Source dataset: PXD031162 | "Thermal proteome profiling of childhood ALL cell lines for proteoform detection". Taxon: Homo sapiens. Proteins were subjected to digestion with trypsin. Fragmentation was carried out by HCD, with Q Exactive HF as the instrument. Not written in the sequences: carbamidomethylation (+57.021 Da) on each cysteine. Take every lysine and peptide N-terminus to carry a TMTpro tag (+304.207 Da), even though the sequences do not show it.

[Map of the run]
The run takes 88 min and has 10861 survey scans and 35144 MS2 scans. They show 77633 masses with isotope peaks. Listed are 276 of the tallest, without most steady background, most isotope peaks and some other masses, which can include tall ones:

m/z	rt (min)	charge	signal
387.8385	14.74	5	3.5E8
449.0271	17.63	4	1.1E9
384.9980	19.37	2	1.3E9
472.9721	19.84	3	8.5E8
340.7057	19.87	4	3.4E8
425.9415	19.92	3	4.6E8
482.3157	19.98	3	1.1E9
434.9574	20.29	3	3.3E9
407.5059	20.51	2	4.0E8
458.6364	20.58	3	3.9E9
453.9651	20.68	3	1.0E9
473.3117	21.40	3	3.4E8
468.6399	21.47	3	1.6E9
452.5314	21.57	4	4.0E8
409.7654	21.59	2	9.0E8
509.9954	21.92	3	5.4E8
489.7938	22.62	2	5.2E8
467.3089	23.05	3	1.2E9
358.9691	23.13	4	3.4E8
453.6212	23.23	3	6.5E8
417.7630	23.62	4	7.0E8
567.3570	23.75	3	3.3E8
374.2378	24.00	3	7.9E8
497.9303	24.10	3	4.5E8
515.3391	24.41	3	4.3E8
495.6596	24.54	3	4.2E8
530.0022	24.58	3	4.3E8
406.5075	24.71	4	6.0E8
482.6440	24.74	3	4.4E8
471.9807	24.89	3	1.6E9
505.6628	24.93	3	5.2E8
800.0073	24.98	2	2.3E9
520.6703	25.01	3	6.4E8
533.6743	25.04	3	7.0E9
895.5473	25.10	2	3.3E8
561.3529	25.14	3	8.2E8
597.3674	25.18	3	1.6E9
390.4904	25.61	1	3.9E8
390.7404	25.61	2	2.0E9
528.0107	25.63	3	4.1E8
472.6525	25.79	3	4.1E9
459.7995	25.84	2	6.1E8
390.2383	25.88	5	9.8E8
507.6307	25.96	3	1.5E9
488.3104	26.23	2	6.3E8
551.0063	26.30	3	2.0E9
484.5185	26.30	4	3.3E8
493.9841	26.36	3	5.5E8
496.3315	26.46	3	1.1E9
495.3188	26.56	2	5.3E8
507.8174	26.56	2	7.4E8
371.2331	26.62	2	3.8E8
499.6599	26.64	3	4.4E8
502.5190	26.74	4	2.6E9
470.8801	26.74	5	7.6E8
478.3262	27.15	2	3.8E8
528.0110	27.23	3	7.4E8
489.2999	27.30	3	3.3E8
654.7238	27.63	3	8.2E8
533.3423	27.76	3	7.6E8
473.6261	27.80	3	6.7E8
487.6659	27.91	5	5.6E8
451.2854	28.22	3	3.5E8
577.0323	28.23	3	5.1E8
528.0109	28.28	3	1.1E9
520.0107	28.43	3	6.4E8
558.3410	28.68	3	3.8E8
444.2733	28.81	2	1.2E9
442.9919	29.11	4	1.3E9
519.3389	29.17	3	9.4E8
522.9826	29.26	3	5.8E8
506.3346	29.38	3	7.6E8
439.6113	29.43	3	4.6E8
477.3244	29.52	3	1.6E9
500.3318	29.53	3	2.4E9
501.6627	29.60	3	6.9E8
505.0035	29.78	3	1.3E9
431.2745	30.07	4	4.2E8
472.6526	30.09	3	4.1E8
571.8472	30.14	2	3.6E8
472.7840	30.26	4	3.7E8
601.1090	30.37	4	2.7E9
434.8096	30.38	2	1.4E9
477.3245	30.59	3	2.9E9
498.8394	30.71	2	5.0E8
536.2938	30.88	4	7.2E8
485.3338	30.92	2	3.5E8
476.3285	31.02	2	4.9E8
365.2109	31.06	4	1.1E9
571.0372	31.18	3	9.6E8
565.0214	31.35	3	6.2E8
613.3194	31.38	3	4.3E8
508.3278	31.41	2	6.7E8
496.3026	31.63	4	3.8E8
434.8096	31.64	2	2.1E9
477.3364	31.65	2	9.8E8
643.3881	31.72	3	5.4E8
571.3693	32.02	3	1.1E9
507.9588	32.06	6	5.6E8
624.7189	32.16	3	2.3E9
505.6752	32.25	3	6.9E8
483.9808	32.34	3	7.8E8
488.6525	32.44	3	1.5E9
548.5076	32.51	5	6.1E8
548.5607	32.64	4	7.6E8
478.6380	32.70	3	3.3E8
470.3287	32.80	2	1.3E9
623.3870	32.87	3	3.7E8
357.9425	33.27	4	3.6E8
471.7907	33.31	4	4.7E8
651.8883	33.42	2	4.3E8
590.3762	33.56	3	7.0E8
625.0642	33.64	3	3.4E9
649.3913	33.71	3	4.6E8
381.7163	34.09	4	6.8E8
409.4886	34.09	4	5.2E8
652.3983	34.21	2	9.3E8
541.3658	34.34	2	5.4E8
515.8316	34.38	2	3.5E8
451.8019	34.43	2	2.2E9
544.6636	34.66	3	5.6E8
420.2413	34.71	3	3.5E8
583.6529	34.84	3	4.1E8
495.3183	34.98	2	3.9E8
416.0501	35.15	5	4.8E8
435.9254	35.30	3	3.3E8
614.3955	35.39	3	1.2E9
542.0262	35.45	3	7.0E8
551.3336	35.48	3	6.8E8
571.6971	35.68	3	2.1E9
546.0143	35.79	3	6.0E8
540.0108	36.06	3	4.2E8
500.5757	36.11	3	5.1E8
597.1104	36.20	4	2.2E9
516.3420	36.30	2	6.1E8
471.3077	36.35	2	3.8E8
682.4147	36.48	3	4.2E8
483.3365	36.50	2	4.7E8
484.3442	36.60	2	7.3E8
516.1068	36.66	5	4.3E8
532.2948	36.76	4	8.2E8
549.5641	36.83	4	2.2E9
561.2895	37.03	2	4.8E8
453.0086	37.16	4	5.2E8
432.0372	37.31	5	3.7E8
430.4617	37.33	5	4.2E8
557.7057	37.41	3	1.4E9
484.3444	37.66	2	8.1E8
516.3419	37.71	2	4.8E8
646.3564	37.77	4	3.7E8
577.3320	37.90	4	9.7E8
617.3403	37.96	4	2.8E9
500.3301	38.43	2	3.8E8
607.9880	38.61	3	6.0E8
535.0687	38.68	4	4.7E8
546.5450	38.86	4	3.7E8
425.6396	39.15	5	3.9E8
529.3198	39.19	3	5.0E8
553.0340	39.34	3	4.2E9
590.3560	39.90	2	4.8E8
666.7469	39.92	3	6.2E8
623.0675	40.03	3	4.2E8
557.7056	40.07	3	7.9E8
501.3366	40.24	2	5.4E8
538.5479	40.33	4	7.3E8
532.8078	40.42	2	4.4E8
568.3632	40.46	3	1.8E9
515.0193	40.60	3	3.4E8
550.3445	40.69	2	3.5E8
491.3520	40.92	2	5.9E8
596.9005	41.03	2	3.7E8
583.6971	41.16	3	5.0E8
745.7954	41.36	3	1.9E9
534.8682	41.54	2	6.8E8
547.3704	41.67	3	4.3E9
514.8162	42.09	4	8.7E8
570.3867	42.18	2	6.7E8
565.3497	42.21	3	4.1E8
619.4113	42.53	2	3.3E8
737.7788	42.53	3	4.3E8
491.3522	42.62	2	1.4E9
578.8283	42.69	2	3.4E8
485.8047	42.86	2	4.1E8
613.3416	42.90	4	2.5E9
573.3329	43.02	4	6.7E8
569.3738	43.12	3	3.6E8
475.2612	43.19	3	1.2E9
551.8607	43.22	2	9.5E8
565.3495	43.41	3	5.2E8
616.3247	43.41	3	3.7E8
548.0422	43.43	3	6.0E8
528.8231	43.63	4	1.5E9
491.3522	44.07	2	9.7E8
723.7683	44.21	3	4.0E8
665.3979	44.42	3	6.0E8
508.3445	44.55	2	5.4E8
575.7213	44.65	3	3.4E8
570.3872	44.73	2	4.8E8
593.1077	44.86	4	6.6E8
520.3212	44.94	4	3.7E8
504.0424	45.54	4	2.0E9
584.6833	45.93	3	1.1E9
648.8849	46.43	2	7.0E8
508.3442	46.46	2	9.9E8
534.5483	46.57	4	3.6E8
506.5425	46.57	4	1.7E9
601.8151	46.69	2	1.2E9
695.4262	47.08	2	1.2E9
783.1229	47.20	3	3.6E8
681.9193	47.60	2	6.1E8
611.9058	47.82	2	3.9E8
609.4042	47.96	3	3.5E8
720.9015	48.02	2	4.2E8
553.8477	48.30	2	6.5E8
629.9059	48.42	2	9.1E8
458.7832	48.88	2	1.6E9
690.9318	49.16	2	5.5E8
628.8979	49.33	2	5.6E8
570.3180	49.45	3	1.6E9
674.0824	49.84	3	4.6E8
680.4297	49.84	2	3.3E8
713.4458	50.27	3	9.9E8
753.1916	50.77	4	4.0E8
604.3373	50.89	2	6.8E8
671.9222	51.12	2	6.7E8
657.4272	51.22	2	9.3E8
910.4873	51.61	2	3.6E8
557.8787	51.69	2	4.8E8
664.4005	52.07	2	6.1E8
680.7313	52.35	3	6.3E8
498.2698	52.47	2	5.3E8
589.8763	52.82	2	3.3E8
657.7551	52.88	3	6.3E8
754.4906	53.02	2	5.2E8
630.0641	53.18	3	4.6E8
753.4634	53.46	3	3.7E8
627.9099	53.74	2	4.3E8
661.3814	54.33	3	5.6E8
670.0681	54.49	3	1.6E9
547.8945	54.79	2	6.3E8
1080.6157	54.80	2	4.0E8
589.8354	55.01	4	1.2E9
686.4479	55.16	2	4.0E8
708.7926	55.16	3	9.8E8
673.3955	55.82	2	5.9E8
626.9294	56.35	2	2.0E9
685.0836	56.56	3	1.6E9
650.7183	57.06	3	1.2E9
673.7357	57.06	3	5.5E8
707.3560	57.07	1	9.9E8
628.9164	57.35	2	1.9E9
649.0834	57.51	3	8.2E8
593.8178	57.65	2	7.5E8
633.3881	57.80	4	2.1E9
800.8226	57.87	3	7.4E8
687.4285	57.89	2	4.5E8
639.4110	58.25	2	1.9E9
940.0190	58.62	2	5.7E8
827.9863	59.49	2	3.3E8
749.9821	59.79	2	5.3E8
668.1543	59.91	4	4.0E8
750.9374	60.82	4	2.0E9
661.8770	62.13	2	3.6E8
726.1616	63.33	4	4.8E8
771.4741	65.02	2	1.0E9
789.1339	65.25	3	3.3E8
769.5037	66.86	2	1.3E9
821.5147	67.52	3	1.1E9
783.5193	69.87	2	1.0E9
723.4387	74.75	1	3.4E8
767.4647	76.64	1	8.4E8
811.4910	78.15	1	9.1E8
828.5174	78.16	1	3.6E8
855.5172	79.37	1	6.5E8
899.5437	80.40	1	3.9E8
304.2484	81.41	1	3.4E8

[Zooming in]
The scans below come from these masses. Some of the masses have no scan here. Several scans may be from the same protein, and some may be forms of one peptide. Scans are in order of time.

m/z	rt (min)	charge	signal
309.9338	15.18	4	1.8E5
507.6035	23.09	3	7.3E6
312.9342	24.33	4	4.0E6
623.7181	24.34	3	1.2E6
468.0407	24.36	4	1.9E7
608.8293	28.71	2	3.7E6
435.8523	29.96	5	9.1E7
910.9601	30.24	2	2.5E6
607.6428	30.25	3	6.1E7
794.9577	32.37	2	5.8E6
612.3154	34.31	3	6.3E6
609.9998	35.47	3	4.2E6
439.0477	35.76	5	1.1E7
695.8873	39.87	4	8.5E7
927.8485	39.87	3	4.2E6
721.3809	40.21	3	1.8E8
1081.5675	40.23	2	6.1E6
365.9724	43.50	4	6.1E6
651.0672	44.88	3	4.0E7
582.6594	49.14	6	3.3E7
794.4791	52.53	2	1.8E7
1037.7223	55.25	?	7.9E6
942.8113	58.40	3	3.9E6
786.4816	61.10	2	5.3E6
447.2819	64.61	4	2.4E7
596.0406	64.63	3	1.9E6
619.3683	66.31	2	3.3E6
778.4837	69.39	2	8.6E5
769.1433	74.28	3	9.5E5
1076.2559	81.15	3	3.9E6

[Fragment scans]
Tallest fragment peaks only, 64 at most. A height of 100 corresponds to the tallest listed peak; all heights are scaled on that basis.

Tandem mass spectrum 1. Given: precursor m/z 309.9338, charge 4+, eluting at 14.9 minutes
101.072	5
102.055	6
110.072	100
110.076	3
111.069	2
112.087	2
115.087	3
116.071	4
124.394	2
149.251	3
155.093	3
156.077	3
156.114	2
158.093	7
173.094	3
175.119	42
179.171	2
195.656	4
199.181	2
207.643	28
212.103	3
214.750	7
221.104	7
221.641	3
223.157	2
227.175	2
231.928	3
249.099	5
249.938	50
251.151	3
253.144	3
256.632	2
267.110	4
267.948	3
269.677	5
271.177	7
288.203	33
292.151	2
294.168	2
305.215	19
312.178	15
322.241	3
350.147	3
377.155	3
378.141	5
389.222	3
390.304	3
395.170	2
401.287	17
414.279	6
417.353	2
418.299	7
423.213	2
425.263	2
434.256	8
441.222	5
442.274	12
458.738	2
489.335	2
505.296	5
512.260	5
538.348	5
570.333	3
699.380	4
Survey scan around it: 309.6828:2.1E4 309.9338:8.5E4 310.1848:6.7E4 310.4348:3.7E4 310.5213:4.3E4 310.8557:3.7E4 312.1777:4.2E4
ID: HQEHILR
Match probability: 0.99
From: Transcription intermediary factor 1-beta (TRIM28, Q13263)
Assigned peaks: 101.07 imm Q; 102.06 imm E; 110.07 imm H; 112.09 imm R-NH3; 158.09 y1-NH3; 175.12 y1; 199.18 internal-IL-CO; 221.64 b1 2+; 223.16 internal-HI-CO; 227.18 internal-IL; 249.10 internal-EH-H2O; 251.15 internal-HI; 267.11 internal-EH; 269.68 y4 2+; 271.18 y2-NH3; 288.20 y2; 305.22 intact tag; 377.16 internal-QEH-H2O; 389.22 y6-H2O 2+; 395.17 internal-QEH; 401.29 y3; 414.28 a1; 442.27 b1; 538.35 y4; 570.33 b2; 699.38 b3

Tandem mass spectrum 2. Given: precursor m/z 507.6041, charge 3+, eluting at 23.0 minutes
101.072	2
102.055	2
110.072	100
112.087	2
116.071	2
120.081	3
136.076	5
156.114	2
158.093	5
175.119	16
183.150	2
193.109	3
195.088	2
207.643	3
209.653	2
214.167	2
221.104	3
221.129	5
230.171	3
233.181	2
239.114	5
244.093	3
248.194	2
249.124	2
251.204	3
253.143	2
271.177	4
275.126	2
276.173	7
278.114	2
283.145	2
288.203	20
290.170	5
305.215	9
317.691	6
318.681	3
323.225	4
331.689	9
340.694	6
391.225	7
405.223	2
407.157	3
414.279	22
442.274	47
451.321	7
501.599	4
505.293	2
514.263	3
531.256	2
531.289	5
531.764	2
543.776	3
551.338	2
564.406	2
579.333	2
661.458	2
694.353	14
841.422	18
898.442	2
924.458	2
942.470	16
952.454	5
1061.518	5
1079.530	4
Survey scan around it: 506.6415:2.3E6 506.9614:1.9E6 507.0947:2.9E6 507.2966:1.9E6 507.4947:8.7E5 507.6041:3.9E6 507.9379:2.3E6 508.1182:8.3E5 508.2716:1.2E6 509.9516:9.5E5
ID: HHTFYNELR
Match probability: 0.99
From: Actin, cytoplasmic 2 (ACTG1, P63261) (or a close relative)
Assigned peaks: 102.06 imm E; 110.07 imm H; 112.09 imm R-NH3; 120.08 imm F; 136.08 imm Y; 158.09 y1-NH3; 175.12 y1; 221.10 internal-HT-H2O; 221.13 internal-TF-CO; 239.11 internal-HT; 244.09 internal-NE; 249.12 internal-TF; 271.18 y2-NH3; 278.11 internal-YN; 288.20 y2; 290.17 b2 2+; 305.22 intact tag; 331.69 b3-H2O 2+; 340.69 b3 2+; 405.22 b4-H2O 2+; 407.16 internal-YNE; 414.28 a1; 442.27 b1; 501.60 precursor-H2O 3+; 514.26 y4-NH3; 531.29 y4; 543.78 b6-H2O 2+; 551.34 a2; 579.33 b2; 694.35 y5; 841.42 y6; 924.46 y7-H2O; 942.47 y7; 1061.52 y8-H2O; 1079.53 y8

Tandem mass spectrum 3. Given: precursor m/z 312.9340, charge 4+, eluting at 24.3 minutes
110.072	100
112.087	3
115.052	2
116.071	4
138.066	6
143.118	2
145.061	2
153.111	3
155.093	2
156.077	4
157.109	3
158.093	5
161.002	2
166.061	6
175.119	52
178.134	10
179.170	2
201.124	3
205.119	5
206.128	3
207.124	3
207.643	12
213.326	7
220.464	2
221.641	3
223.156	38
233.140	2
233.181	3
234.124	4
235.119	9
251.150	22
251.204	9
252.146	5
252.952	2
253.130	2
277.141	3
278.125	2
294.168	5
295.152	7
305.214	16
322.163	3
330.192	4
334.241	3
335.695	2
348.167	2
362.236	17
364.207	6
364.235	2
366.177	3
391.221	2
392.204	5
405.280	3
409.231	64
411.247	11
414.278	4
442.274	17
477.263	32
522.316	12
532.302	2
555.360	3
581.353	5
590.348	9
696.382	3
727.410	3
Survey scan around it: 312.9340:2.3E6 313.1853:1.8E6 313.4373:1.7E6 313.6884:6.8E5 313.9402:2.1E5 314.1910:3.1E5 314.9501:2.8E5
ID: GDLHIPHR
Match probability: 0.99
From: Vacuolar protein sorting-associated protein 29 (VPS29, Q9UBQ0)
Assigned peaks: 110.07 imm H; 112.09 imm R-NH3; 157.11 y1-H2O; 158.09 y1-NH3; 175.12 y1; 205.12 y3 2+; 207.12 internal-PH-CO; 220.46 y5 3+; 223.16 internal-LH-CO; 235.12 internal-PH; 251.15 internal-LH; 294.17 y2-H2O; 295.15 y2-NH3; 305.21 intact tag; 330.19 y5 2+; 334.24 a1; 362.24 b1; 364.21 b4 2+; 364.24 internal-LHI; 366.18 internal-DLH; 391.22 y3-H2O; 392.20 y3-NH3; 409.23 y3; 477.26 b2; 522.32 y4; 590.35 b3; 727.41 b4

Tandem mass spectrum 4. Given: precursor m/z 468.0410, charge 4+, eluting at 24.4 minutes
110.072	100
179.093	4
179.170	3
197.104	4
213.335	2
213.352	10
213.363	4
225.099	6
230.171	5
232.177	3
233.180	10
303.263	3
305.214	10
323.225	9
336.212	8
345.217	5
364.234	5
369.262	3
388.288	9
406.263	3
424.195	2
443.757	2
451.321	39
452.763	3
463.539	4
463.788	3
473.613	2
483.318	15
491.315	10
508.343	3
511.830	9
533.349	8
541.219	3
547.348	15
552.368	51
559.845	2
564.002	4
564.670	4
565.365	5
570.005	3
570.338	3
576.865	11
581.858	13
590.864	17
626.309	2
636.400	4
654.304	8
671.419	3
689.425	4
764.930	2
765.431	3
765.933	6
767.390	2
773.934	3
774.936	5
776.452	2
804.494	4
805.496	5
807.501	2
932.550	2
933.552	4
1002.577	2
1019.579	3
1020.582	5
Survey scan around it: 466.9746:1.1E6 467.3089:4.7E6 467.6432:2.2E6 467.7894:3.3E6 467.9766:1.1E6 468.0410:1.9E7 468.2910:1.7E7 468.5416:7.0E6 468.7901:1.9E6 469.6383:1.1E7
ID: KLDGASHTK
Match probability: 0.99
From: Claspin (CLSPN, Q9HAW4)
Assigned peaks: 110.07 imm H; 197.10 internal-SH-CO; 225.10 internal-SH; 305.21 intact tag; 336.21 y3-H2O 2+; 345.22 y3 2+; 369.26 b1 2+; 443.76 y6-H2O 2+; 451.32 y1; 452.76 y6 2+; 463.54 precursor-H2O 4+; 463.79 precursor-NH3 4+; 473.61 b8 3+; 483.32 b3 2+; 511.83 b4 2+; 547.35 b5 2+; 552.37 y2; 581.86 b6-H2O 2+; 590.86 b6 2+; 671.42 y3-H2O; 689.43 y3; 776.45 y4

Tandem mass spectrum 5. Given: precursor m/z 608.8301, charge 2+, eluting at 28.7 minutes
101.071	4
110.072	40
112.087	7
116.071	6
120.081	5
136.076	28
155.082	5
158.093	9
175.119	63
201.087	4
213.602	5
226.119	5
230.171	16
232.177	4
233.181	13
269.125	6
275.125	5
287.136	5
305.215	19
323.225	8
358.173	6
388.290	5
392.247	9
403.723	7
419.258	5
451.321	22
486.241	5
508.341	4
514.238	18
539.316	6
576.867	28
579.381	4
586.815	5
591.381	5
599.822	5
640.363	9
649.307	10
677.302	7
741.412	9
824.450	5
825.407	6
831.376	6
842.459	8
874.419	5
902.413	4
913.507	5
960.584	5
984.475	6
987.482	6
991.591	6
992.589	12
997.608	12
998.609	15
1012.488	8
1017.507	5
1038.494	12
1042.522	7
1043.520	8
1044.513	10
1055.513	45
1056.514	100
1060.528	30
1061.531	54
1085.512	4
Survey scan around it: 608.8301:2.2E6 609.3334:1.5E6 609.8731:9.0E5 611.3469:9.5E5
ID: SFTTTAER
Match probability: 0.99
From: Actin, cytoplasmic 2 (ACTG1, P63261) (or a close relative)
Assigned peaks: 112.09 imm R-NH3; 120.08 imm F; 158.09 y1-NH3; 175.12 y1; 287.14 y2-NH3; 305.22 intact tag; 358.17 y3-NH3; 392.25 b1; 539.32 b2; 599.82 precursor-H2O 2+; 640.36 b3; 741.41 b4; 824.45 b5-H2O; 825.41 y7; 842.46 b5

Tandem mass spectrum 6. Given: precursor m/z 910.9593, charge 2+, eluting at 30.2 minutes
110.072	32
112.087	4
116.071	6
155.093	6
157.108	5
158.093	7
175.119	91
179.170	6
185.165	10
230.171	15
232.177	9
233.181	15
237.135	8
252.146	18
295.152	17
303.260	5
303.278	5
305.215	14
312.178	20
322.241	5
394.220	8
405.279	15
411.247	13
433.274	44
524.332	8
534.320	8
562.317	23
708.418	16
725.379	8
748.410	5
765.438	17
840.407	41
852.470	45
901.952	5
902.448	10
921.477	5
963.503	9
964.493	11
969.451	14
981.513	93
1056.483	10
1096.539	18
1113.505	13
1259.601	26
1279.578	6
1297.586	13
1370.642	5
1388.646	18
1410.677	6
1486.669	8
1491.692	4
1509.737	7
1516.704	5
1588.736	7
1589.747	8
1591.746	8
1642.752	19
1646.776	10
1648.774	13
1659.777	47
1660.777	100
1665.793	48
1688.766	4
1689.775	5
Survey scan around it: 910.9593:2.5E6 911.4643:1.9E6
ID: QEYDESGPSIVHR
Match probability: 0.99
From: Actin, cytoplasmic 2 (ACTG1, P63261) (or a close relative)
Assigned peaks: 110.07 imm H; 112.09 imm R-NH3; 157.11 y1-H2O; 158.09 y1-NH3; 175.12 y1; 237.14 internal-VH; 295.15 y2-NH3; 305.22 intact tag; 312.18 y2; 394.22 y3-NH3; 405.28 a1; 411.25 y3; 433.27 b1; 524.33 y4; 534.32 a2; 562.32 b2; 708.42 y6; 725.38 b3; 748.41 y7-NH3; 765.44 y7; 840.41 b4; 852.47 y8; 901.95 precursor-H2O 2+; 902.45 precursor-NH3 2+; 963.50 y9-H2O; 964.49 y9-NH3; 969.45 b5; 981.51 y9; 1056.48 b6; 1096.54 y10; 1113.51 b7; 1259.60 y11; 1279.58 b9-H2O; 1297.59 b9; 1370.64 y12-H2O; 1388.65 y12; 1410.68 b10; 1509.74 b11

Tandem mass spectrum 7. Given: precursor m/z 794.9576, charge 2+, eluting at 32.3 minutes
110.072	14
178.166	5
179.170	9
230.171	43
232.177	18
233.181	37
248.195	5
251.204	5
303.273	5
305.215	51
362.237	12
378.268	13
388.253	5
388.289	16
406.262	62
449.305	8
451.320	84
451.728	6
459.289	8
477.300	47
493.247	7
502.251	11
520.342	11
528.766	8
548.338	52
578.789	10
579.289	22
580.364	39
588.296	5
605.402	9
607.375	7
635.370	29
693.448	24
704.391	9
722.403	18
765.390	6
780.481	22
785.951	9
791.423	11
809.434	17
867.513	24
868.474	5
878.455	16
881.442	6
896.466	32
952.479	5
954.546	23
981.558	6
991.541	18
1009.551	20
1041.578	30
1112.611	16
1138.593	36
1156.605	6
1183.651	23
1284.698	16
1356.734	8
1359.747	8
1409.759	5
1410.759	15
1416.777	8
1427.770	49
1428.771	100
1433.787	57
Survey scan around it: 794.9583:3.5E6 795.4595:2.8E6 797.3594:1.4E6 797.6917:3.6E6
ID: TAASSSSLEK
Match probability: 0.99
From: Actin, cytoplasmic 2 (ACTG1, P63261) (or a close relative)
Assigned peaks: 305.22 intact tag; 378.27 a1; 406.26 b1; 449.31 a2; 451.32 y1; 459.29 b2-H2O; 477.30 b2; 520.34 a3; 548.34 b3; 580.36 y2; 607.38 a4; 635.37 b4; 693.45 y3; 704.39 b5-H2O; 722.40 b5; 780.48 y4; 785.95 precursor-H2O 2+; 791.42 b6-H2O; 809.43 b6; 867.51 y5; 868.47 a7; 878.46 b7-H2O; 896.47 b7; 954.55 y6; 981.56 a8; 991.54 b8-H2O; 1009.55 b8; 1041.58 y7; 1112.61 y8; 1138.59 b9; 1183.65 y9

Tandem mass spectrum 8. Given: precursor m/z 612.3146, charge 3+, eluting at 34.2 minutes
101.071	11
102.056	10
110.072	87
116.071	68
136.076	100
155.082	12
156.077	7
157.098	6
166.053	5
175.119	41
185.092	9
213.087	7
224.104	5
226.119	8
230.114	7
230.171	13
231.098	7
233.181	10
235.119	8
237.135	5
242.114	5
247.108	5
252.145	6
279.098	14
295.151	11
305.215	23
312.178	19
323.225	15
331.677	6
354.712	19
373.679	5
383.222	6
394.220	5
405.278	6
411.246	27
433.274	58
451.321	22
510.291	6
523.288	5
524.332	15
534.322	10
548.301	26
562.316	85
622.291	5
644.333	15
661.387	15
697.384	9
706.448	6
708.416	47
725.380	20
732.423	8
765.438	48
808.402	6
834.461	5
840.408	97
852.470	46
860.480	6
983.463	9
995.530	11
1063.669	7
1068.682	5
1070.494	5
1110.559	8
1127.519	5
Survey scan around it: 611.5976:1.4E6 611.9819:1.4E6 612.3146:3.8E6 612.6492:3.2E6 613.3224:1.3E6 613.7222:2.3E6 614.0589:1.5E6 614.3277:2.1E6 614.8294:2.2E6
Against scan 6, this peptide measures about 14.02 Da heavier. Shared peaks include scan 6's b4, y1, y2, y3, y4, y6, y7 and y8. Shifted by that mass: that scan's b5 to 983.46, b6 to 1070.49, b7 to 1127.52, y9 to 995.53, y10 to 1110.56.
ID: QEYDE(+14.02)SGPSIVHR
Match probability: 0.90
From: Actin, cytoplasmic 2 (ACTG1, P63261) (or a close relative)
Assigned peaks: 101.07 imm Q; 102.06 imm E; 110.07 imm H; 136.08 imm Y; 155.08 internal-GP; 157.10 internal-PS-CO; 175.12 y1; 185.09 internal-PS; 213.09 internal-E(+14.02)S-H2O; 224.10 internal-SGP-H2O; 231.10 internal-E(+14.02)S; 237.14 internal-VH; 242.11 internal-SGP; 279.10 internal-YD; 295.15 y2-NH3; 305.22 intact tag; 312.18 y2; 354.71 y6 2+; 383.22 y7 2+; 394.22 y3-NH3; 405.28 a1; 411.25 y3; 433.27 b1; 524.33 y4; 534.32 a2; 562.32 b2; 697.38 a3; 708.42 y6; 725.38 b3; 765.44 y7; 834.46 y8-H2O; 840.41 b4; 852.47 y8; 983.46 b5; 995.53 y9; 1070.49 b6; 1110.56 y10; 1127.52 b7

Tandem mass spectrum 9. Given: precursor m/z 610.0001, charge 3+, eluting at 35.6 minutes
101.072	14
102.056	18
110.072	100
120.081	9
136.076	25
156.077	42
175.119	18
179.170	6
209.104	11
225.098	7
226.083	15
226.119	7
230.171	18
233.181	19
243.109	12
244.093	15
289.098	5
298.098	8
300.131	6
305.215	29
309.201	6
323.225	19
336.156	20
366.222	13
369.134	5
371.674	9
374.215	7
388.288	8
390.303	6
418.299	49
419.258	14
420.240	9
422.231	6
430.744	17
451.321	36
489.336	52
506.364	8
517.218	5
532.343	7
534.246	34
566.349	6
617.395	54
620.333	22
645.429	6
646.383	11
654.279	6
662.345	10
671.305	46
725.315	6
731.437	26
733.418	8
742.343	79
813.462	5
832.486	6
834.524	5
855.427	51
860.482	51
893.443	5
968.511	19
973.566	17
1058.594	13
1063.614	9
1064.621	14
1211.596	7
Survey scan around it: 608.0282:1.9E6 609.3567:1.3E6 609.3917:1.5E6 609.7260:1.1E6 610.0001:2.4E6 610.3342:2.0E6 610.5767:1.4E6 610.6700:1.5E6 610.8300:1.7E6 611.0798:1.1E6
ID: LAQNELIAHCQAR
Match probability: 0.99
From: Aldo-keto reductase family 1 member A1 (AKR1A1, P14550)
Assigned peaks: 101.07 imm Q; 102.06 imm E; 110.07 imm H; 175.12 y1; 209.10 internal-AH; 226.08 internal-NE-H2O; 243.11 internal-QN; 244.09 internal-NE; 289.10 internal-CQ; 298.10 internal-HC; 305.22 intact tag; 336.16 y5 2+; 369.13 internal-AHC; 371.67 y6 2+; 374.22 y3; 390.30 a1; 418.30 b1; 489.34 b2; 517.22 y4-NH3; 534.25 y4; 617.40 b3; 654.28 y5-NH3; 671.31 y5; 725.32 y6-NH3; 731.44 b4; 742.34 y6; 832.49 a5; 855.43 y7; 860.48 b5; 968.51 y8; 973.57 b6; 1211.60 y10

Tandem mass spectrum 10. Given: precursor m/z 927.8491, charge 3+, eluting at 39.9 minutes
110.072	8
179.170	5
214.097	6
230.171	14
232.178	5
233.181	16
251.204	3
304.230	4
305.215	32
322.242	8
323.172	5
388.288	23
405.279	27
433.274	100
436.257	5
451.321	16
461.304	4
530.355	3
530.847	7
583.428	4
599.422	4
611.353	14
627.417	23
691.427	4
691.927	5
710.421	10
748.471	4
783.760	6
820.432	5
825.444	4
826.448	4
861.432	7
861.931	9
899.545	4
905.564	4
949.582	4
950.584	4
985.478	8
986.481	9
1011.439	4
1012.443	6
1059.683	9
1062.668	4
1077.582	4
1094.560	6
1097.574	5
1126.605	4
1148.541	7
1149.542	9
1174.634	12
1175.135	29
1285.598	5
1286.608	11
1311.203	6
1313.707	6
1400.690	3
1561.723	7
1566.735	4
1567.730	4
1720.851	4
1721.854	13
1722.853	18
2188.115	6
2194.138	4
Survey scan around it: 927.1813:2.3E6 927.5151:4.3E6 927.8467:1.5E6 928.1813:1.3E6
ID: QPPKPPQIHYCDVCK as its M+2 isotope
Match probability: 0.98
From: Zinc finger RNA-binding protein (ZFR, Q96KR1)
Assigned peaks: 110.07 imm H; 305.22 intact tag; 323.17 internal-PPQ; 405.28 a1; 433.27 b1; 436.26 internal-PPQI; 451.32 y1; 611.35 y2; 627.42 internal-PPK; 691.43 b7 2+; 691.93 b7 2+ 13C; 710.42 y3; 825.44 y4; 826.45 y4 13C; 949.58 internal-PPKPPQ; 950.58 internal-PPKPPQ 13C; 985.48 y5; 986.48 y5 13C; 1059.68 b4; 1148.54 y6; 1149.54 y6 13C; 1285.60 y7; 1286.61 y7 13C; 1720.85 y11; 1721.85 y11 13C; 1722.85 y11 13C2

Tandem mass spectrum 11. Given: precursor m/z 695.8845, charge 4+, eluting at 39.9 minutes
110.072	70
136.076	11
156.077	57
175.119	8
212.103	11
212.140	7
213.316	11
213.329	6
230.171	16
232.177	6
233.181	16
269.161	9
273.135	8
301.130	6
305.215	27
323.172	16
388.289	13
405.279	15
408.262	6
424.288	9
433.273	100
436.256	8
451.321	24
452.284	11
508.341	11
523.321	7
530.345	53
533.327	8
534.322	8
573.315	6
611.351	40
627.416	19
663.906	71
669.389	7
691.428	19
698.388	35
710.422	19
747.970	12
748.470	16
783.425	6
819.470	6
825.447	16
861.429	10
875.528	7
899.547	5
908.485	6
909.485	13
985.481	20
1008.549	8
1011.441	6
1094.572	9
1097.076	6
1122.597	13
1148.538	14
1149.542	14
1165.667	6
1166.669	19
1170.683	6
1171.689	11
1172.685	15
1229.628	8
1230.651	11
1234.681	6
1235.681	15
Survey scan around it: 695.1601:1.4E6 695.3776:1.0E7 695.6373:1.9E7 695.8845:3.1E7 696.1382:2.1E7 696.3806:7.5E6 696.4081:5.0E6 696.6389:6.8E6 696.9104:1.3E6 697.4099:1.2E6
ID: QPPKPPQIHYCDVCK as its M+1 isotope
Match probability: 0.80
From: Zinc finger RNA-binding protein (ZFR, Q96KR1), if the peptide is right
Assigned peaks: 110.07 imm H; 136.08 imm Y; 305.22 intact tag; 323.17 internal-PPQ; 405.28 a1; 433.27 b1; 436.26 internal-PPQI; 451.32 y1; 530.35 b4 2+; 573.32 internal-PPQIH; 611.35 y2; 627.42 internal-PPK; 691.43 b7 2+; 710.42 y3; 747.97 b8 2+; 748.47 b8 2+ 13C; 825.45 y4; 985.48 y5; 1148.54 y6; 1149.54 y6 13C

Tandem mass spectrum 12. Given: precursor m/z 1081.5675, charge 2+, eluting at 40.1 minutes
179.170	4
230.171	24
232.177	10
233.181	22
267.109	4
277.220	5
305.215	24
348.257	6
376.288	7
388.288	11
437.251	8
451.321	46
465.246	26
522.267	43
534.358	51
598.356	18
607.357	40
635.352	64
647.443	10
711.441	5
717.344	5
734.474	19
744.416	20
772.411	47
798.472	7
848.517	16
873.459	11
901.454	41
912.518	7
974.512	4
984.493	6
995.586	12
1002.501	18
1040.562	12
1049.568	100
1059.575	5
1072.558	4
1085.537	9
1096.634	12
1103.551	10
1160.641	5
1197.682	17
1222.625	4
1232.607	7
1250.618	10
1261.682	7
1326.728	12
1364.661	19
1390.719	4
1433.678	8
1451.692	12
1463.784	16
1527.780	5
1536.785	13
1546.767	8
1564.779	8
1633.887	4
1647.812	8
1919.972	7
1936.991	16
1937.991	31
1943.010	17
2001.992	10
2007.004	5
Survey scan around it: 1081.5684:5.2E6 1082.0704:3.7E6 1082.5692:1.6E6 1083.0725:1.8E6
ID: CGIHETTFNSIM(+15.99)K
Match probability: 0.99
From: Actin, cytoplasmic 2 (ACTG1, P63261) (or a close relative)
Assigned peaks: 267.11 internal-HE; 305.22 intact tag; 437.25 a1; 451.32 y1; 465.25 b1; 522.27 b2; 534.36 y2-CH4SO; 598.36 y2; 607.36 a3; 635.35 b3; 647.44 y3-CH4SO; 711.44 y3; 717.34 b10-H2O 2+; 734.47 y4-CH4SO; 744.42 a4; 772.41 b4; 798.47 y4; 848.52 y5-CH4SO; 873.46 a5; 901.45 b5; 912.52 y5; 974.51 a6; 984.49 b6-H2O; 995.59 y6-CH4SO; 1002.50 b6; 1049.57 precursor-CH4SO 2+; 1059.58 y6; 1072.56 precursor-H2O 2+; 1085.54 b7-H2O; 1096.63 y7-CH4SO; 1103.55 b7; 1160.64 y7; 1197.68 y8-CH4SO; 1222.63 a8; 1232.61 b8-H2O; 1250.62 b8; 1261.68 y8; 1326.73 y9-CH4SO; 1364.66 b9; 1390.72 y9; 1433.68 b10-H2O; 1451.69 b10; 1463.78 y10-CH4SO; 1527.78 y10; 1536.79 a11; 1546.77 b11-H2O; 1564.78 b11; 1633.89 y12-CH4SO; 1647.81 b12-CH4SO

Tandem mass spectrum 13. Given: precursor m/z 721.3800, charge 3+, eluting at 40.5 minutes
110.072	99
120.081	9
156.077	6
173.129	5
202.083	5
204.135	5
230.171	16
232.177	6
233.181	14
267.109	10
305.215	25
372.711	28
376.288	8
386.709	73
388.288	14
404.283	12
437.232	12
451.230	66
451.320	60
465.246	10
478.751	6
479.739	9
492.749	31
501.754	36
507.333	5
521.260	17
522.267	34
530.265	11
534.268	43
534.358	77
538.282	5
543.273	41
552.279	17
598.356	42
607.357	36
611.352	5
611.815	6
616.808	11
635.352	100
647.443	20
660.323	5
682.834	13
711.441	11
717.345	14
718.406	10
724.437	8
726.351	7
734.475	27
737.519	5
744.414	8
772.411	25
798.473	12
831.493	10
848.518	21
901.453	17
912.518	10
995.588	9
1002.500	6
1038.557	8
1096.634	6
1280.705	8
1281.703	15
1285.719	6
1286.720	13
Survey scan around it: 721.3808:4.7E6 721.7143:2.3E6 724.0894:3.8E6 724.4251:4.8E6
Same neutral mass as scan 12, at another charge and at about the same time. The peaks in common include scan 12's b4, b5, b6, y1, y2, y3, y4 and y5.
ID: CGIHETTFNSIM(+15.99)K
Match probability: 0.99
From: Actin, cytoplasmic 2 (ACTG1, P63261) (or a close relative)
Assigned peaks: 110.07 imm H; 120.08 imm F; 202.08 internal-NS; 267.11 internal-HE; 305.22 intact tag; 386.71 b4 2+; 451.23 b5 2+; 451.32 y1; 465.25 b1; 492.75 b6-H2O 2+; 501.75 b6 2+; 522.27 b2; 534.36 y2-CH4SO; 543.27 b7-H2O 2+; 552.28 b7 2+; 598.36 y2; 607.36 a3; 616.81 b8-H2O 2+; 635.35 b3; 647.44 y3-CH4SO; 682.83 b9 2+; 711.44 y3; 717.35 b10-H2O 2+; 726.35 b10 2+; 734.48 y4-CH4SO; 744.41 a4; 772.41 b4; 798.47 y4; 848.52 y5-CH4SO; 901.45 b5; 912.52 y5; 995.59 y6-CH4SO; 1002.50 b6; 1096.63 y7-CH4SO

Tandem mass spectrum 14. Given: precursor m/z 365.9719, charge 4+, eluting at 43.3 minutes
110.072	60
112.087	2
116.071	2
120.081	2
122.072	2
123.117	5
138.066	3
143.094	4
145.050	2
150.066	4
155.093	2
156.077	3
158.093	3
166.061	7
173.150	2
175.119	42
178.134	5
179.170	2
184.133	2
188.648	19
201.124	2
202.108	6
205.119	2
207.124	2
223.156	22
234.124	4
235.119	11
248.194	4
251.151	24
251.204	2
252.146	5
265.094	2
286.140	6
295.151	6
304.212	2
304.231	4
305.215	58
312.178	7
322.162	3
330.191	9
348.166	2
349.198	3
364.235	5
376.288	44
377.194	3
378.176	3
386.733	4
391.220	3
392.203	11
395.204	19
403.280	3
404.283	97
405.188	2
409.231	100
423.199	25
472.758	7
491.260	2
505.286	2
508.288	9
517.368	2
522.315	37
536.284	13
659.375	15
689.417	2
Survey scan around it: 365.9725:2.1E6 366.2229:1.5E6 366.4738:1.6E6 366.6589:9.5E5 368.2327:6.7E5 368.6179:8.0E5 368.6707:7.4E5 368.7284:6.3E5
Relative to scan 3, this peptide measures about 212.15 Da heavier. Recurring here: that scan's y1, y3, y3 2+, y4 and y5 2+. Moved by the same mass: that scan's b2 to 689.42 (b4 here).
ID: VLGDLHIPHR
Match probability: 0.99
From: Vacuolar protein sorting-associated protein 29 (VPS29, Q9UBQ0)
Assigned peaks: 110.07 imm H; 112.09 imm R-NH3; 158.09 y1-NH3; 175.12 y1; 205.12 y3 2+; 207.12 internal-PH-CO; 223.16 internal-LH-CO; 235.12 internal-PH; 251.15 internal-LH; 286.14 internal-LGD; 295.15 y2-NH3; 305.22 intact tag; 312.18 y2; 330.19 y5 2+; 364.24 internal-LHI; 376.29 a1; 386.73 y6 2+; 391.22 y3-H2O; 392.20 y3-NH3; 404.28 b1; 409.23 y3; 423.20 internal-GDLH; 472.76 y8 2+; 505.29 y4-NH3; 517.37 b2; 522.32 y4; 659.38 y5; 689.42 b4

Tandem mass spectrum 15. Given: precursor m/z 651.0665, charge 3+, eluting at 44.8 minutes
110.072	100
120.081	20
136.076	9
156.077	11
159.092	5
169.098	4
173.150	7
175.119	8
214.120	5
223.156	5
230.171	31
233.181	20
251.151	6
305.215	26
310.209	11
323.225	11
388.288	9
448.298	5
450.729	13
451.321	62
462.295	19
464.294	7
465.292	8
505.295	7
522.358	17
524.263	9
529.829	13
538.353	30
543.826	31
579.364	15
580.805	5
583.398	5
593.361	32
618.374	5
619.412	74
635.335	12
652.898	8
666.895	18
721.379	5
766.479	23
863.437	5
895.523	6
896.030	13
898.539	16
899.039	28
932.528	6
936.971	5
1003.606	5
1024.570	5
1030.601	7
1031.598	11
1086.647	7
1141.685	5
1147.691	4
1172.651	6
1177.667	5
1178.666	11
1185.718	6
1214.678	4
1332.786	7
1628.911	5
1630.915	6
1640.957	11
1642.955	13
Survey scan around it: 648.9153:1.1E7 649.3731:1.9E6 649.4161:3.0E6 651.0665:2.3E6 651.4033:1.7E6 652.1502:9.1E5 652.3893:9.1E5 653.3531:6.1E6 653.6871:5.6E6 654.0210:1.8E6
ID: KGEYVFPAK
Match probability: 0.99
From: Helicase MOV-10 (MOV10, Q9HCE1)
Assigned peaks: 120.08 imm F; 136.08 imm Y; 305.22 intact tag; 310.21 y3 2+; 451.32 y1; 462.30 b3 2+; 522.36 y2; 543.83 b4 2+; 593.36 b5 2+; 619.41 y3; 666.90 b6 2+; 766.48 y4; 1086.65 b4; 1185.72 b5; 1214.68 y8; 1332.79 b6

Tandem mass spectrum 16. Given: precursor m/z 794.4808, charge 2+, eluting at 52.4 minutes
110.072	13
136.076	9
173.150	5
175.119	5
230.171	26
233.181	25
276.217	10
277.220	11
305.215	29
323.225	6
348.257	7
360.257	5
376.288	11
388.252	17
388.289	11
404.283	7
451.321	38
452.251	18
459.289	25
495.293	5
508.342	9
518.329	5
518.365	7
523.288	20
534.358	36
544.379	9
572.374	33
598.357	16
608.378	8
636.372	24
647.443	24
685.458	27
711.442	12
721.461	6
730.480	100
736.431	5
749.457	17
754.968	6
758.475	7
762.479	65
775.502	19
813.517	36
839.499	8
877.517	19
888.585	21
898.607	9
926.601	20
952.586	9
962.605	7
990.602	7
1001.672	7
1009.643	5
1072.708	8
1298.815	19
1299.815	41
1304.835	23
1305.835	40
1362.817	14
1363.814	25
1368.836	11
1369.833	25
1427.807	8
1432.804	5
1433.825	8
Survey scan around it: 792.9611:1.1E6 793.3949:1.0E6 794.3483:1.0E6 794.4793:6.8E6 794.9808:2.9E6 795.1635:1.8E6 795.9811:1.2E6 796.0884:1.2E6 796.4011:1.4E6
ID: M(+15.99)AILQIM(+15.99)K
Match probability: 0.99
From: Transcription intermediary factor 1-beta (TRIM28, Q13263)
Assigned peaks: 305.22 intact tag; 451.32 y1; 452.25 b1; 459.29 b2-CH4SO; 495.29 a2; 523.29 b2; 534.36 y2-CH4SO; 572.37 b3-CH4SO; 598.36 y2; 608.38 a3; 636.37 b3; 647.44 y3-CH4SO; 685.46 b4-CH4SO; 711.44 y3; 721.46 a4; 749.46 b4; 762.48 precursor-CH4SO 2+; 775.50 y4-CH4SO; 813.52 b5-CH4SO; 839.50 y4; 877.52 b5; 888.59 y5-CH4SO; 926.60 b6-CH4SO; 952.59 y5; 962.61 a6; 990.60 b6; 1001.67 y6-CH4SO; 1072.71 y7-CH4SO

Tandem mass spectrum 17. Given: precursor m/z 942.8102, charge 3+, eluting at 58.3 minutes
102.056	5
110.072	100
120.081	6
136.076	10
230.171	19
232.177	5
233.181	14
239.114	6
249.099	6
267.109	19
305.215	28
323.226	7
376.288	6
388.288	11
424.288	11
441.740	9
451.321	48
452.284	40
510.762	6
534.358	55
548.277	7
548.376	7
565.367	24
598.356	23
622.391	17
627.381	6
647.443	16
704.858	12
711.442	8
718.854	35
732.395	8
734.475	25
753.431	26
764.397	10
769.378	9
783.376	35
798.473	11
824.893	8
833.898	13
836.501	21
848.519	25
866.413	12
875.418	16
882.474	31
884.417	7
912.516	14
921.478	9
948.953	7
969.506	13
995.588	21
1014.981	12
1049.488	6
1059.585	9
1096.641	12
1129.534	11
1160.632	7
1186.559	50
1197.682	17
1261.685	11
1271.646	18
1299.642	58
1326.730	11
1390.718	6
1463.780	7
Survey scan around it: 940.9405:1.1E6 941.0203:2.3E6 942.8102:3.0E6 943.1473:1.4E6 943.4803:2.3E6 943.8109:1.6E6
Compared with scan 12, this peptide measures about 664.29 Da heavier. The peaks in common include scan 12's y2, y3, y4, y5, y6, y7, y8 and y9. Moved by the same mass: that scan's b1 to 1129.53 (b7 here), b2 to 1186.56 (b8 here), b3 to 1299.64 (b9 here).
ID: FLGMESCGIHETTFNSIM(+15.99)K
Match probability: 0.99
From: Actin, cytoplasmic 2 (ACTG1, P63261) (or a close relative)
Assigned peaks: 102.06 imm E; 110.07 imm H; 120.08 imm F; 239.11 internal-HE-CO; 249.10 internal-HE-H2O; 267.11 internal-HE; 305.22 intact tag; 424.29 a1; 451.32 y1; 452.28 b1; 534.36 y2-CH4SO; 565.37 b2; 598.36 y2; 622.39 b3; 647.44 y3-CH4SO; 711.44 y3; 718.85 b10 2+; 732.40 y10-CH4SO 2+; 734.48 y4-CH4SO; 753.43 b4; 764.40 y10 2+; 783.38 b11 2+; 798.47 y4; 824.89 b12-H2O 2+; 833.90 b12 2+; 848.52 y5-CH4SO; 875.42 b13-H2O 2+; 882.47 b5; 884.42 b13 2+; 912.52 y5; 921.48 precursor-CH4SO 3+; 948.95 b14-H2O 2+; 969.51 b6; 995.59 y6-CH4SO; 1014.98 b15 2+; 1049.49 b16-H2O 2+; 1059.59 y6; 1096.64 y7-CH4SO; 1129.53 b7; 1160.63 y7; 1186.56 b8; 1197.68 y8-CH4SO; 1261.69 y8; 1271.65 a9; 1299.64 b9; 1326.73 y9-CH4SO; 1390.72 y9; 1463.78 y10-CH4SO

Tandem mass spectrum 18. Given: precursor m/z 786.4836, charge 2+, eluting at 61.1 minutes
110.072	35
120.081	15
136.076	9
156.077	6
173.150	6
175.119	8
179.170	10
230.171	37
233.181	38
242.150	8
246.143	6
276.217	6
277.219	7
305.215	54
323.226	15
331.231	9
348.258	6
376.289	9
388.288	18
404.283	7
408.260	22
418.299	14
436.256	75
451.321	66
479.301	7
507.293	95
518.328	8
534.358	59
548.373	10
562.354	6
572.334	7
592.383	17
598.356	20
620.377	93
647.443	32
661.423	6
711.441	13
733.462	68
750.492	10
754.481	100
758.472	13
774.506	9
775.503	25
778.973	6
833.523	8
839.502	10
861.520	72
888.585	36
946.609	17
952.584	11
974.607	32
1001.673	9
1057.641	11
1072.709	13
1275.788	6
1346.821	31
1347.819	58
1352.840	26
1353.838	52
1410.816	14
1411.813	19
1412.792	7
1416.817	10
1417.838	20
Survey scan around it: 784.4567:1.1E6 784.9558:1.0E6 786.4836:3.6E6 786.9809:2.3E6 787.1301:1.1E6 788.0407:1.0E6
Relative to scan 16, this peptide measures about 15.99 Da lighter. Recurring here: that scan's y1, y2, y3, y4 and y5. Shifted by that mass: scan 16's b1 to 436.26, b2 to 507.29, b3 to 620.38, b4 to 733.46, b5 to 861.52.
ID: MAILQIM(+15.99)K
Match probability: 0.99
From: Transcription intermediary factor 1-beta (TRIM28, Q13263)
Assigned peaks: 305.22 intact tag; 408.26 a1; 436.26 b1; 451.32 y1; 479.30 a2; 507.29 b2; 534.36 y2-CH4SO; 592.38 a3; 598.36 y2; 620.38 b3; 647.44 y3-CH4SO; 711.44 y3; 733.46 b4; 754.48 precursor-CH4SO 2+; 775.50 y4-CH4SO; 833.52 a5; 839.50 y4; 861.52 b5; 888.59 y5-CH4SO; 946.61 a6; 952.58 y5; 974.61 b6; 1001.67 y6-CH4SO; 1057.64 b7-CH4SO; 1072.71 y7-CH4SO

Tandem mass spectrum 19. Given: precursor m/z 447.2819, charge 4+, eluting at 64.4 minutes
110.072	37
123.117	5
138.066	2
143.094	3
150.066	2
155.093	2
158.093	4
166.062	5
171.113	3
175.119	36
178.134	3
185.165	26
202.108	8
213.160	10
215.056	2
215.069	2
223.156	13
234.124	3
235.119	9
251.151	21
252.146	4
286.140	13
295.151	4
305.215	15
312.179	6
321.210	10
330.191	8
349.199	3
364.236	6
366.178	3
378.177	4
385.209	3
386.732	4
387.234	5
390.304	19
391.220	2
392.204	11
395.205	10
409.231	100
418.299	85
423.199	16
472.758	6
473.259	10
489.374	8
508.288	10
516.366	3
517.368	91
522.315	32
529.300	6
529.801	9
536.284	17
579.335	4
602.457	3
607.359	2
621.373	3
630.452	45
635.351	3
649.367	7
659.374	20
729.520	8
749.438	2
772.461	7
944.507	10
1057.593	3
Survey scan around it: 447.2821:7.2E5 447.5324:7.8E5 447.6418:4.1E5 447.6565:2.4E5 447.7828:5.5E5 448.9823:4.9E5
Against scan 14, the neutral mass is about 325.24 Da heavier. Shared peaks include scan 14's y1, y2, y3, y4, y5, y5 2+, y6 2+ and y8 2+. Moved by the same mass: scan 14's b1 to 729.52 (b4 here).
ID: LVLVLGDLHIPHR
Match probability: 0.99
From: Vacuolar protein sorting-associated protein 29 (VPS29, Q9UBQ0)
Assigned peaks: 110.07 imm H; 158.09 y1-NH3; 171.11 internal-LG; 175.12 y1; 185.17 internal-VL-CO; 213.16 internal-VL; 223.16 internal-LH-CO; 235.12 internal-PH; 251.15 internal-LH; 286.14 internal-LGD; 295.15 y2-NH3; 305.22 intact tag; 312.18 y2; 330.19 y5 2+; 364.24 internal-LHI; 366.18 internal-DLH; 385.21 internal-VLGD; 386.73 y6 2+; 390.30 a1; 391.22 y3-H2O; 392.20 y3-NH3; 409.23 y3; 418.30 b1; 423.20 internal-GDLH; 472.76 y8 2+; 489.37 a2; 517.37 b2; 522.32 y4; 529.30 y9 2+; 602.46 a3; 630.45 b3; 659.37 y5; 729.52 b4; 772.46 y6; 944.51 y8; 1057.59 y9

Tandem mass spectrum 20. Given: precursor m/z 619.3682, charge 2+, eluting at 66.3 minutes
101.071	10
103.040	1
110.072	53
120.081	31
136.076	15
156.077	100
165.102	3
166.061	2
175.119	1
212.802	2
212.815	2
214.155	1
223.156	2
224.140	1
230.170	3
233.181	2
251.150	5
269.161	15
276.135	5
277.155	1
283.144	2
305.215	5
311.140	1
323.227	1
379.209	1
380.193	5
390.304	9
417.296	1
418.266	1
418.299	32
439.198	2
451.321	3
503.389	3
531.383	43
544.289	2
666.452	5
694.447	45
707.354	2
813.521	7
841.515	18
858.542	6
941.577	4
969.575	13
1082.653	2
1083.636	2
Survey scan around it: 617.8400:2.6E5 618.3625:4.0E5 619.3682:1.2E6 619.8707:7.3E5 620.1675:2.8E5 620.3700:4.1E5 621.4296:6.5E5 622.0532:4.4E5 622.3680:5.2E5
ID: LIYFQLH
Match probability: 0.98
From: Transcription intermediary factor 1-beta (TRIM28, Q13263)
Assigned peaks: 101.07 imm Q; 110.07 imm H; 120.08 imm F; 136.08 imm Y; 156.08 y1; 251.15 y2-H2O; 269.16 y2; 276.14 internal-FQ; 277.16 internal-IY; 283.14 internal-YF-CO; 305.22 intact tag; 311.14 internal-YF; 379.21 y3-H2O; 380.19 y3-NH3; 390.30 a1; 418.30 b1; 439.20 internal-YFQ; 503.39 a2; 531.38 b2; 544.29 y4; 666.45 a3; 694.45 b3; 707.35 y5; 813.52 a4; 841.52 b4; 941.58 a5; 969.58 b5; 1082.65 b6

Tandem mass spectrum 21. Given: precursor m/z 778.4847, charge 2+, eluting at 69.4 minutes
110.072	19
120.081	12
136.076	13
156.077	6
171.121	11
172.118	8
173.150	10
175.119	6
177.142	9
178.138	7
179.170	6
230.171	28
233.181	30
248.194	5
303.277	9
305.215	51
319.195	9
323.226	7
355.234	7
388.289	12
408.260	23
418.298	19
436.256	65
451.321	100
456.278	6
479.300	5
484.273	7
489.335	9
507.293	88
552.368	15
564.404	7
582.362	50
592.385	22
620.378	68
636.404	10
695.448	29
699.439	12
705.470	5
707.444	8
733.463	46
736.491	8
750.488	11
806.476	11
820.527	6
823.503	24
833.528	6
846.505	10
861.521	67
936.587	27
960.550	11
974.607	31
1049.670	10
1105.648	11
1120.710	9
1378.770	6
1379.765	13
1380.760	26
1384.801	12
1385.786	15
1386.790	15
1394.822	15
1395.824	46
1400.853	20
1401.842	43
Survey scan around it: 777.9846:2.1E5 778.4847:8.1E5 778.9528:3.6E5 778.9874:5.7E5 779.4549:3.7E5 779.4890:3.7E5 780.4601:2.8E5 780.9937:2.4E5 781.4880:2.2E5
Against scan 18, the neutral mass is about 16.00 Da lighter. Recurring here: that scan's b1, b2, b3, b4, b5, b6 and y1. Shifted by that mass: scan 18's y2 to 582.36, y3 to 695.45, y4 to 823.50, y5 to 936.59.
ID: MAILQIMK
Match probability: 0.99
From: Transcription intermediary factor 1-beta (TRIM28, Q13263)
Assigned peaks: 305.22 intact tag; 355.23 internal-ILQ; 408.26 a1; 436.26 b1; 451.32 y1; 479.30 a2; 507.29 b2; 582.36 y2; 592.39 a3; 620.38 b3; 695.45 y3; 705.47 a4; 733.46 b4; 806.48 y4-NH3; 823.50 y4; 833.53 a5; 861.52 b5; 936.59 y5; 974.61 b6; 1049.67 y6; 1105.65 b7; 1120.71 y7

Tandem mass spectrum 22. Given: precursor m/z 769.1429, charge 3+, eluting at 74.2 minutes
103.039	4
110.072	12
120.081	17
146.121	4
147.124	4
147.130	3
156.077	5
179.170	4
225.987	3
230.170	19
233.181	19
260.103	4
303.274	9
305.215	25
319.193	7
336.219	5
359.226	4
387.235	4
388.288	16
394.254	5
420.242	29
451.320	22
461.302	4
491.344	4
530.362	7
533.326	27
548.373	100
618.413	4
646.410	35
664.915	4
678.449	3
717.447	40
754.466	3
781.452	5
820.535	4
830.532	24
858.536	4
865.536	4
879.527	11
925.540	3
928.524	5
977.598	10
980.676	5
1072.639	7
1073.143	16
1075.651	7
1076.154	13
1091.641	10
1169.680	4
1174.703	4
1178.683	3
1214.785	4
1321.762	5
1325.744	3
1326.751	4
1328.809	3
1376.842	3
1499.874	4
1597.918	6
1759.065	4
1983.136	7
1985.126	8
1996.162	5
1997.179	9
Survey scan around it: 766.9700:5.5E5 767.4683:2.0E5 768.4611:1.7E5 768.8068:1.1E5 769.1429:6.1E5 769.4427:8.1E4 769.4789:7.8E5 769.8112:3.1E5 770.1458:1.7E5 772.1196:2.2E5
ID: DLLALFNSFKPK
Match probability: 0.99
From: ESF1 homolog (ESF1, Q9H501)
Assigned peaks: 120.08 imm F; 305.22 intact tag; 420.24 b1; 451.32 y1; 530.36 y2-H2O; 533.33 b2; 548.37 y2; 618.41 a3; 646.41 b3; 664.92 y6 2+; 717.45 b4; 781.45 internal-NSFK; 830.53 b5; 879.53 b10 2+; 977.60 b6; 980.68 y3; 1091.64 b7; 1178.68 b8; 1214.79 y5; 1325.74 b9; 1326.75 b9 13C; 1328.81 y6

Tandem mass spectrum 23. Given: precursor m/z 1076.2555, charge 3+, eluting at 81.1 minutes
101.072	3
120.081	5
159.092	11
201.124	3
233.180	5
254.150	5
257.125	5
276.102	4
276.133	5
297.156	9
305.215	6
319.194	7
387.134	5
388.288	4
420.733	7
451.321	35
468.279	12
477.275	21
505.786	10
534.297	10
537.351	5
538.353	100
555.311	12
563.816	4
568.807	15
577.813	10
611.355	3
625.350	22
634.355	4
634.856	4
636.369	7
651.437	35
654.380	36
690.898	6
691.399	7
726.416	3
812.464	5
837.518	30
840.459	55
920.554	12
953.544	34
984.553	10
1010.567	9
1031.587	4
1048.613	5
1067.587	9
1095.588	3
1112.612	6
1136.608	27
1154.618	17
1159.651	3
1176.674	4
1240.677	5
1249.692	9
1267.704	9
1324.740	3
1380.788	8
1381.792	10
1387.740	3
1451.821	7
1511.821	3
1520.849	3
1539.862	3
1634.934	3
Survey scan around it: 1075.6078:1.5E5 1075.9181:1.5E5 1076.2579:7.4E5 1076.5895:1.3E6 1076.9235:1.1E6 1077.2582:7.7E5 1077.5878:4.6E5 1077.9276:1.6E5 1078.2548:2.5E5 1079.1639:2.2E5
ID: YSVWIGGSILASLSTFQQM(+15.99)WISK
Match probability: 0.99
From: Actin, cytoplasmic 2 (ACTG1, P63261) (or a close relative)
Assigned peaks: 101.07 imm Q; 120.08 imm F; 159.09 imm W; 201.12 internal-SI; 257.13 internal-QQ; 276.10 internal-QM(+15.99); 276.13 internal-FQ; 305.22 intact tag; 451.32 y1; 468.28 b1; 538.35 y2; 555.31 b2; 636.37 b3-H2O; 651.44 y3; 654.38 b3; 812.46 a4; 837.52 y4; 840.46 b4; 920.55 y5-CH4SO; 953.54 b5; 984.55 y5; 1010.57 b6; 1048.61 y6-CH4SO; 1067.59 b7; 1095.59 y6-NH3; 1112.61 y6; 1136.61 b8-H2O; 1154.62 b8; 1176.67 y7-CH4SO; 1240.68 y7; 1249.69 b9-H2O; 1267.70 b9; 1380.79 b10; 1381.79 b10 13C; 1387.74 y8; 1451.82 b11; 1511.82 y10-CH4SO; 1520.85 b12-H2O

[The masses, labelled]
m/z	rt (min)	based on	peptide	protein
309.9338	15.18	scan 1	HQEHILR	TRIM28
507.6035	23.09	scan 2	HHTFYNELR	ACTG1 (or a close relative)
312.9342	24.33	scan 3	GDLHIPHR	VPS29
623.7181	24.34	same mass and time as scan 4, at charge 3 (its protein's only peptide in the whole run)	KLDGASHTK	CLSPN (rests on one peptide)
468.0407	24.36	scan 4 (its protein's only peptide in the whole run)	KLDGASHTK	CLSPN (rests on one peptide)
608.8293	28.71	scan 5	SFTTTAER	ACTG1 (or a close relative)
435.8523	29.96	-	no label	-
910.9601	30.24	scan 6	QEYDESGPSIVHR	ACTG1 (or a close relative)
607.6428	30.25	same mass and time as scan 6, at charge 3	QEYDESGPSIVHR	ACTG1 (or a close relative)
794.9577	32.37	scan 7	TAASSSSLEK	ACTG1 (or a close relative)
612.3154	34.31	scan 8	QEYDE(+14.02)SGPSIVHR	ACTG1 (or a close relative)
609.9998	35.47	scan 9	LAQNELIAHCQAR	AKR1A1
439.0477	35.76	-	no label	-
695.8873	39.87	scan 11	QPPKPPQIHYCDVCK as its M+1 isotope (uncertain)	ZFR, if the peptide is right
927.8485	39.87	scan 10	QPPKPPQIHYCDVCK as its M+2 isotope	ZFR
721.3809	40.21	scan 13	CGIHETTFNSIM(+15.99)K	ACTG1 (or a close relative)
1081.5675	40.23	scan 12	CGIHETTFNSIM(+15.99)K	ACTG1 (or a close relative)
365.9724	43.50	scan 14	VLGDLHIPHR	VPS29
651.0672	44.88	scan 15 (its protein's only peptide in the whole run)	KGEYVFPAK	MOV10 (rests on one peptide)
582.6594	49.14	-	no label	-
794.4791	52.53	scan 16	M(+15.99)AILQIM(+15.99)K	TRIM28
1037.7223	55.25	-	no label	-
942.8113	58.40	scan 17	FLGMESCGIHETTFNSIM(+15.99)K	ACTG1 (or a close relative)
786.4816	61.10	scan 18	MAILQIM(+15.99)K	TRIM28
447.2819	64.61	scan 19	LVLVLGDLHIPHR	VPS29
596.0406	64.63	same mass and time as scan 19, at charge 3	LVLVLGDLHIPHR	VPS29
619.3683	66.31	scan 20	LIYFQLH	TRIM28
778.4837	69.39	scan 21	MAILQIMK	TRIM28
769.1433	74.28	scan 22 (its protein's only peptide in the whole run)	DLLALFNSFKPK	ESF1 (rests on one peptide)
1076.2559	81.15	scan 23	YSVWIGGSILASLSTFQQM(+15.99)WISK	ACTG1 (or a close relative)

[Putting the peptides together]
- Scans 1, 16, 18, 20 and 21: 3 peptides of Transcription intermediary factor 1-beta (TRIM28, Q13263). These scans cover residues 297-304, 341-347 and 367-373 of its 835 residues.
- Scans 2, 5, 6, 7, 8, 12, 13, 17 and 23: 7 peptides of Actin, cytoplasmic 2 (ACTG1, P63261). These scans cover residues 87-95, 199-206, 229-238, 266-284 and 337-372 of its 375 residues. Each could also come from a close relative.
- Scans 3, 14 and 19: 3 peptides of Vacuolar protein sorting-associated protein 29 (VPS29, Q9UBQ0). These scans cover residues 2-14 of its 182 residues.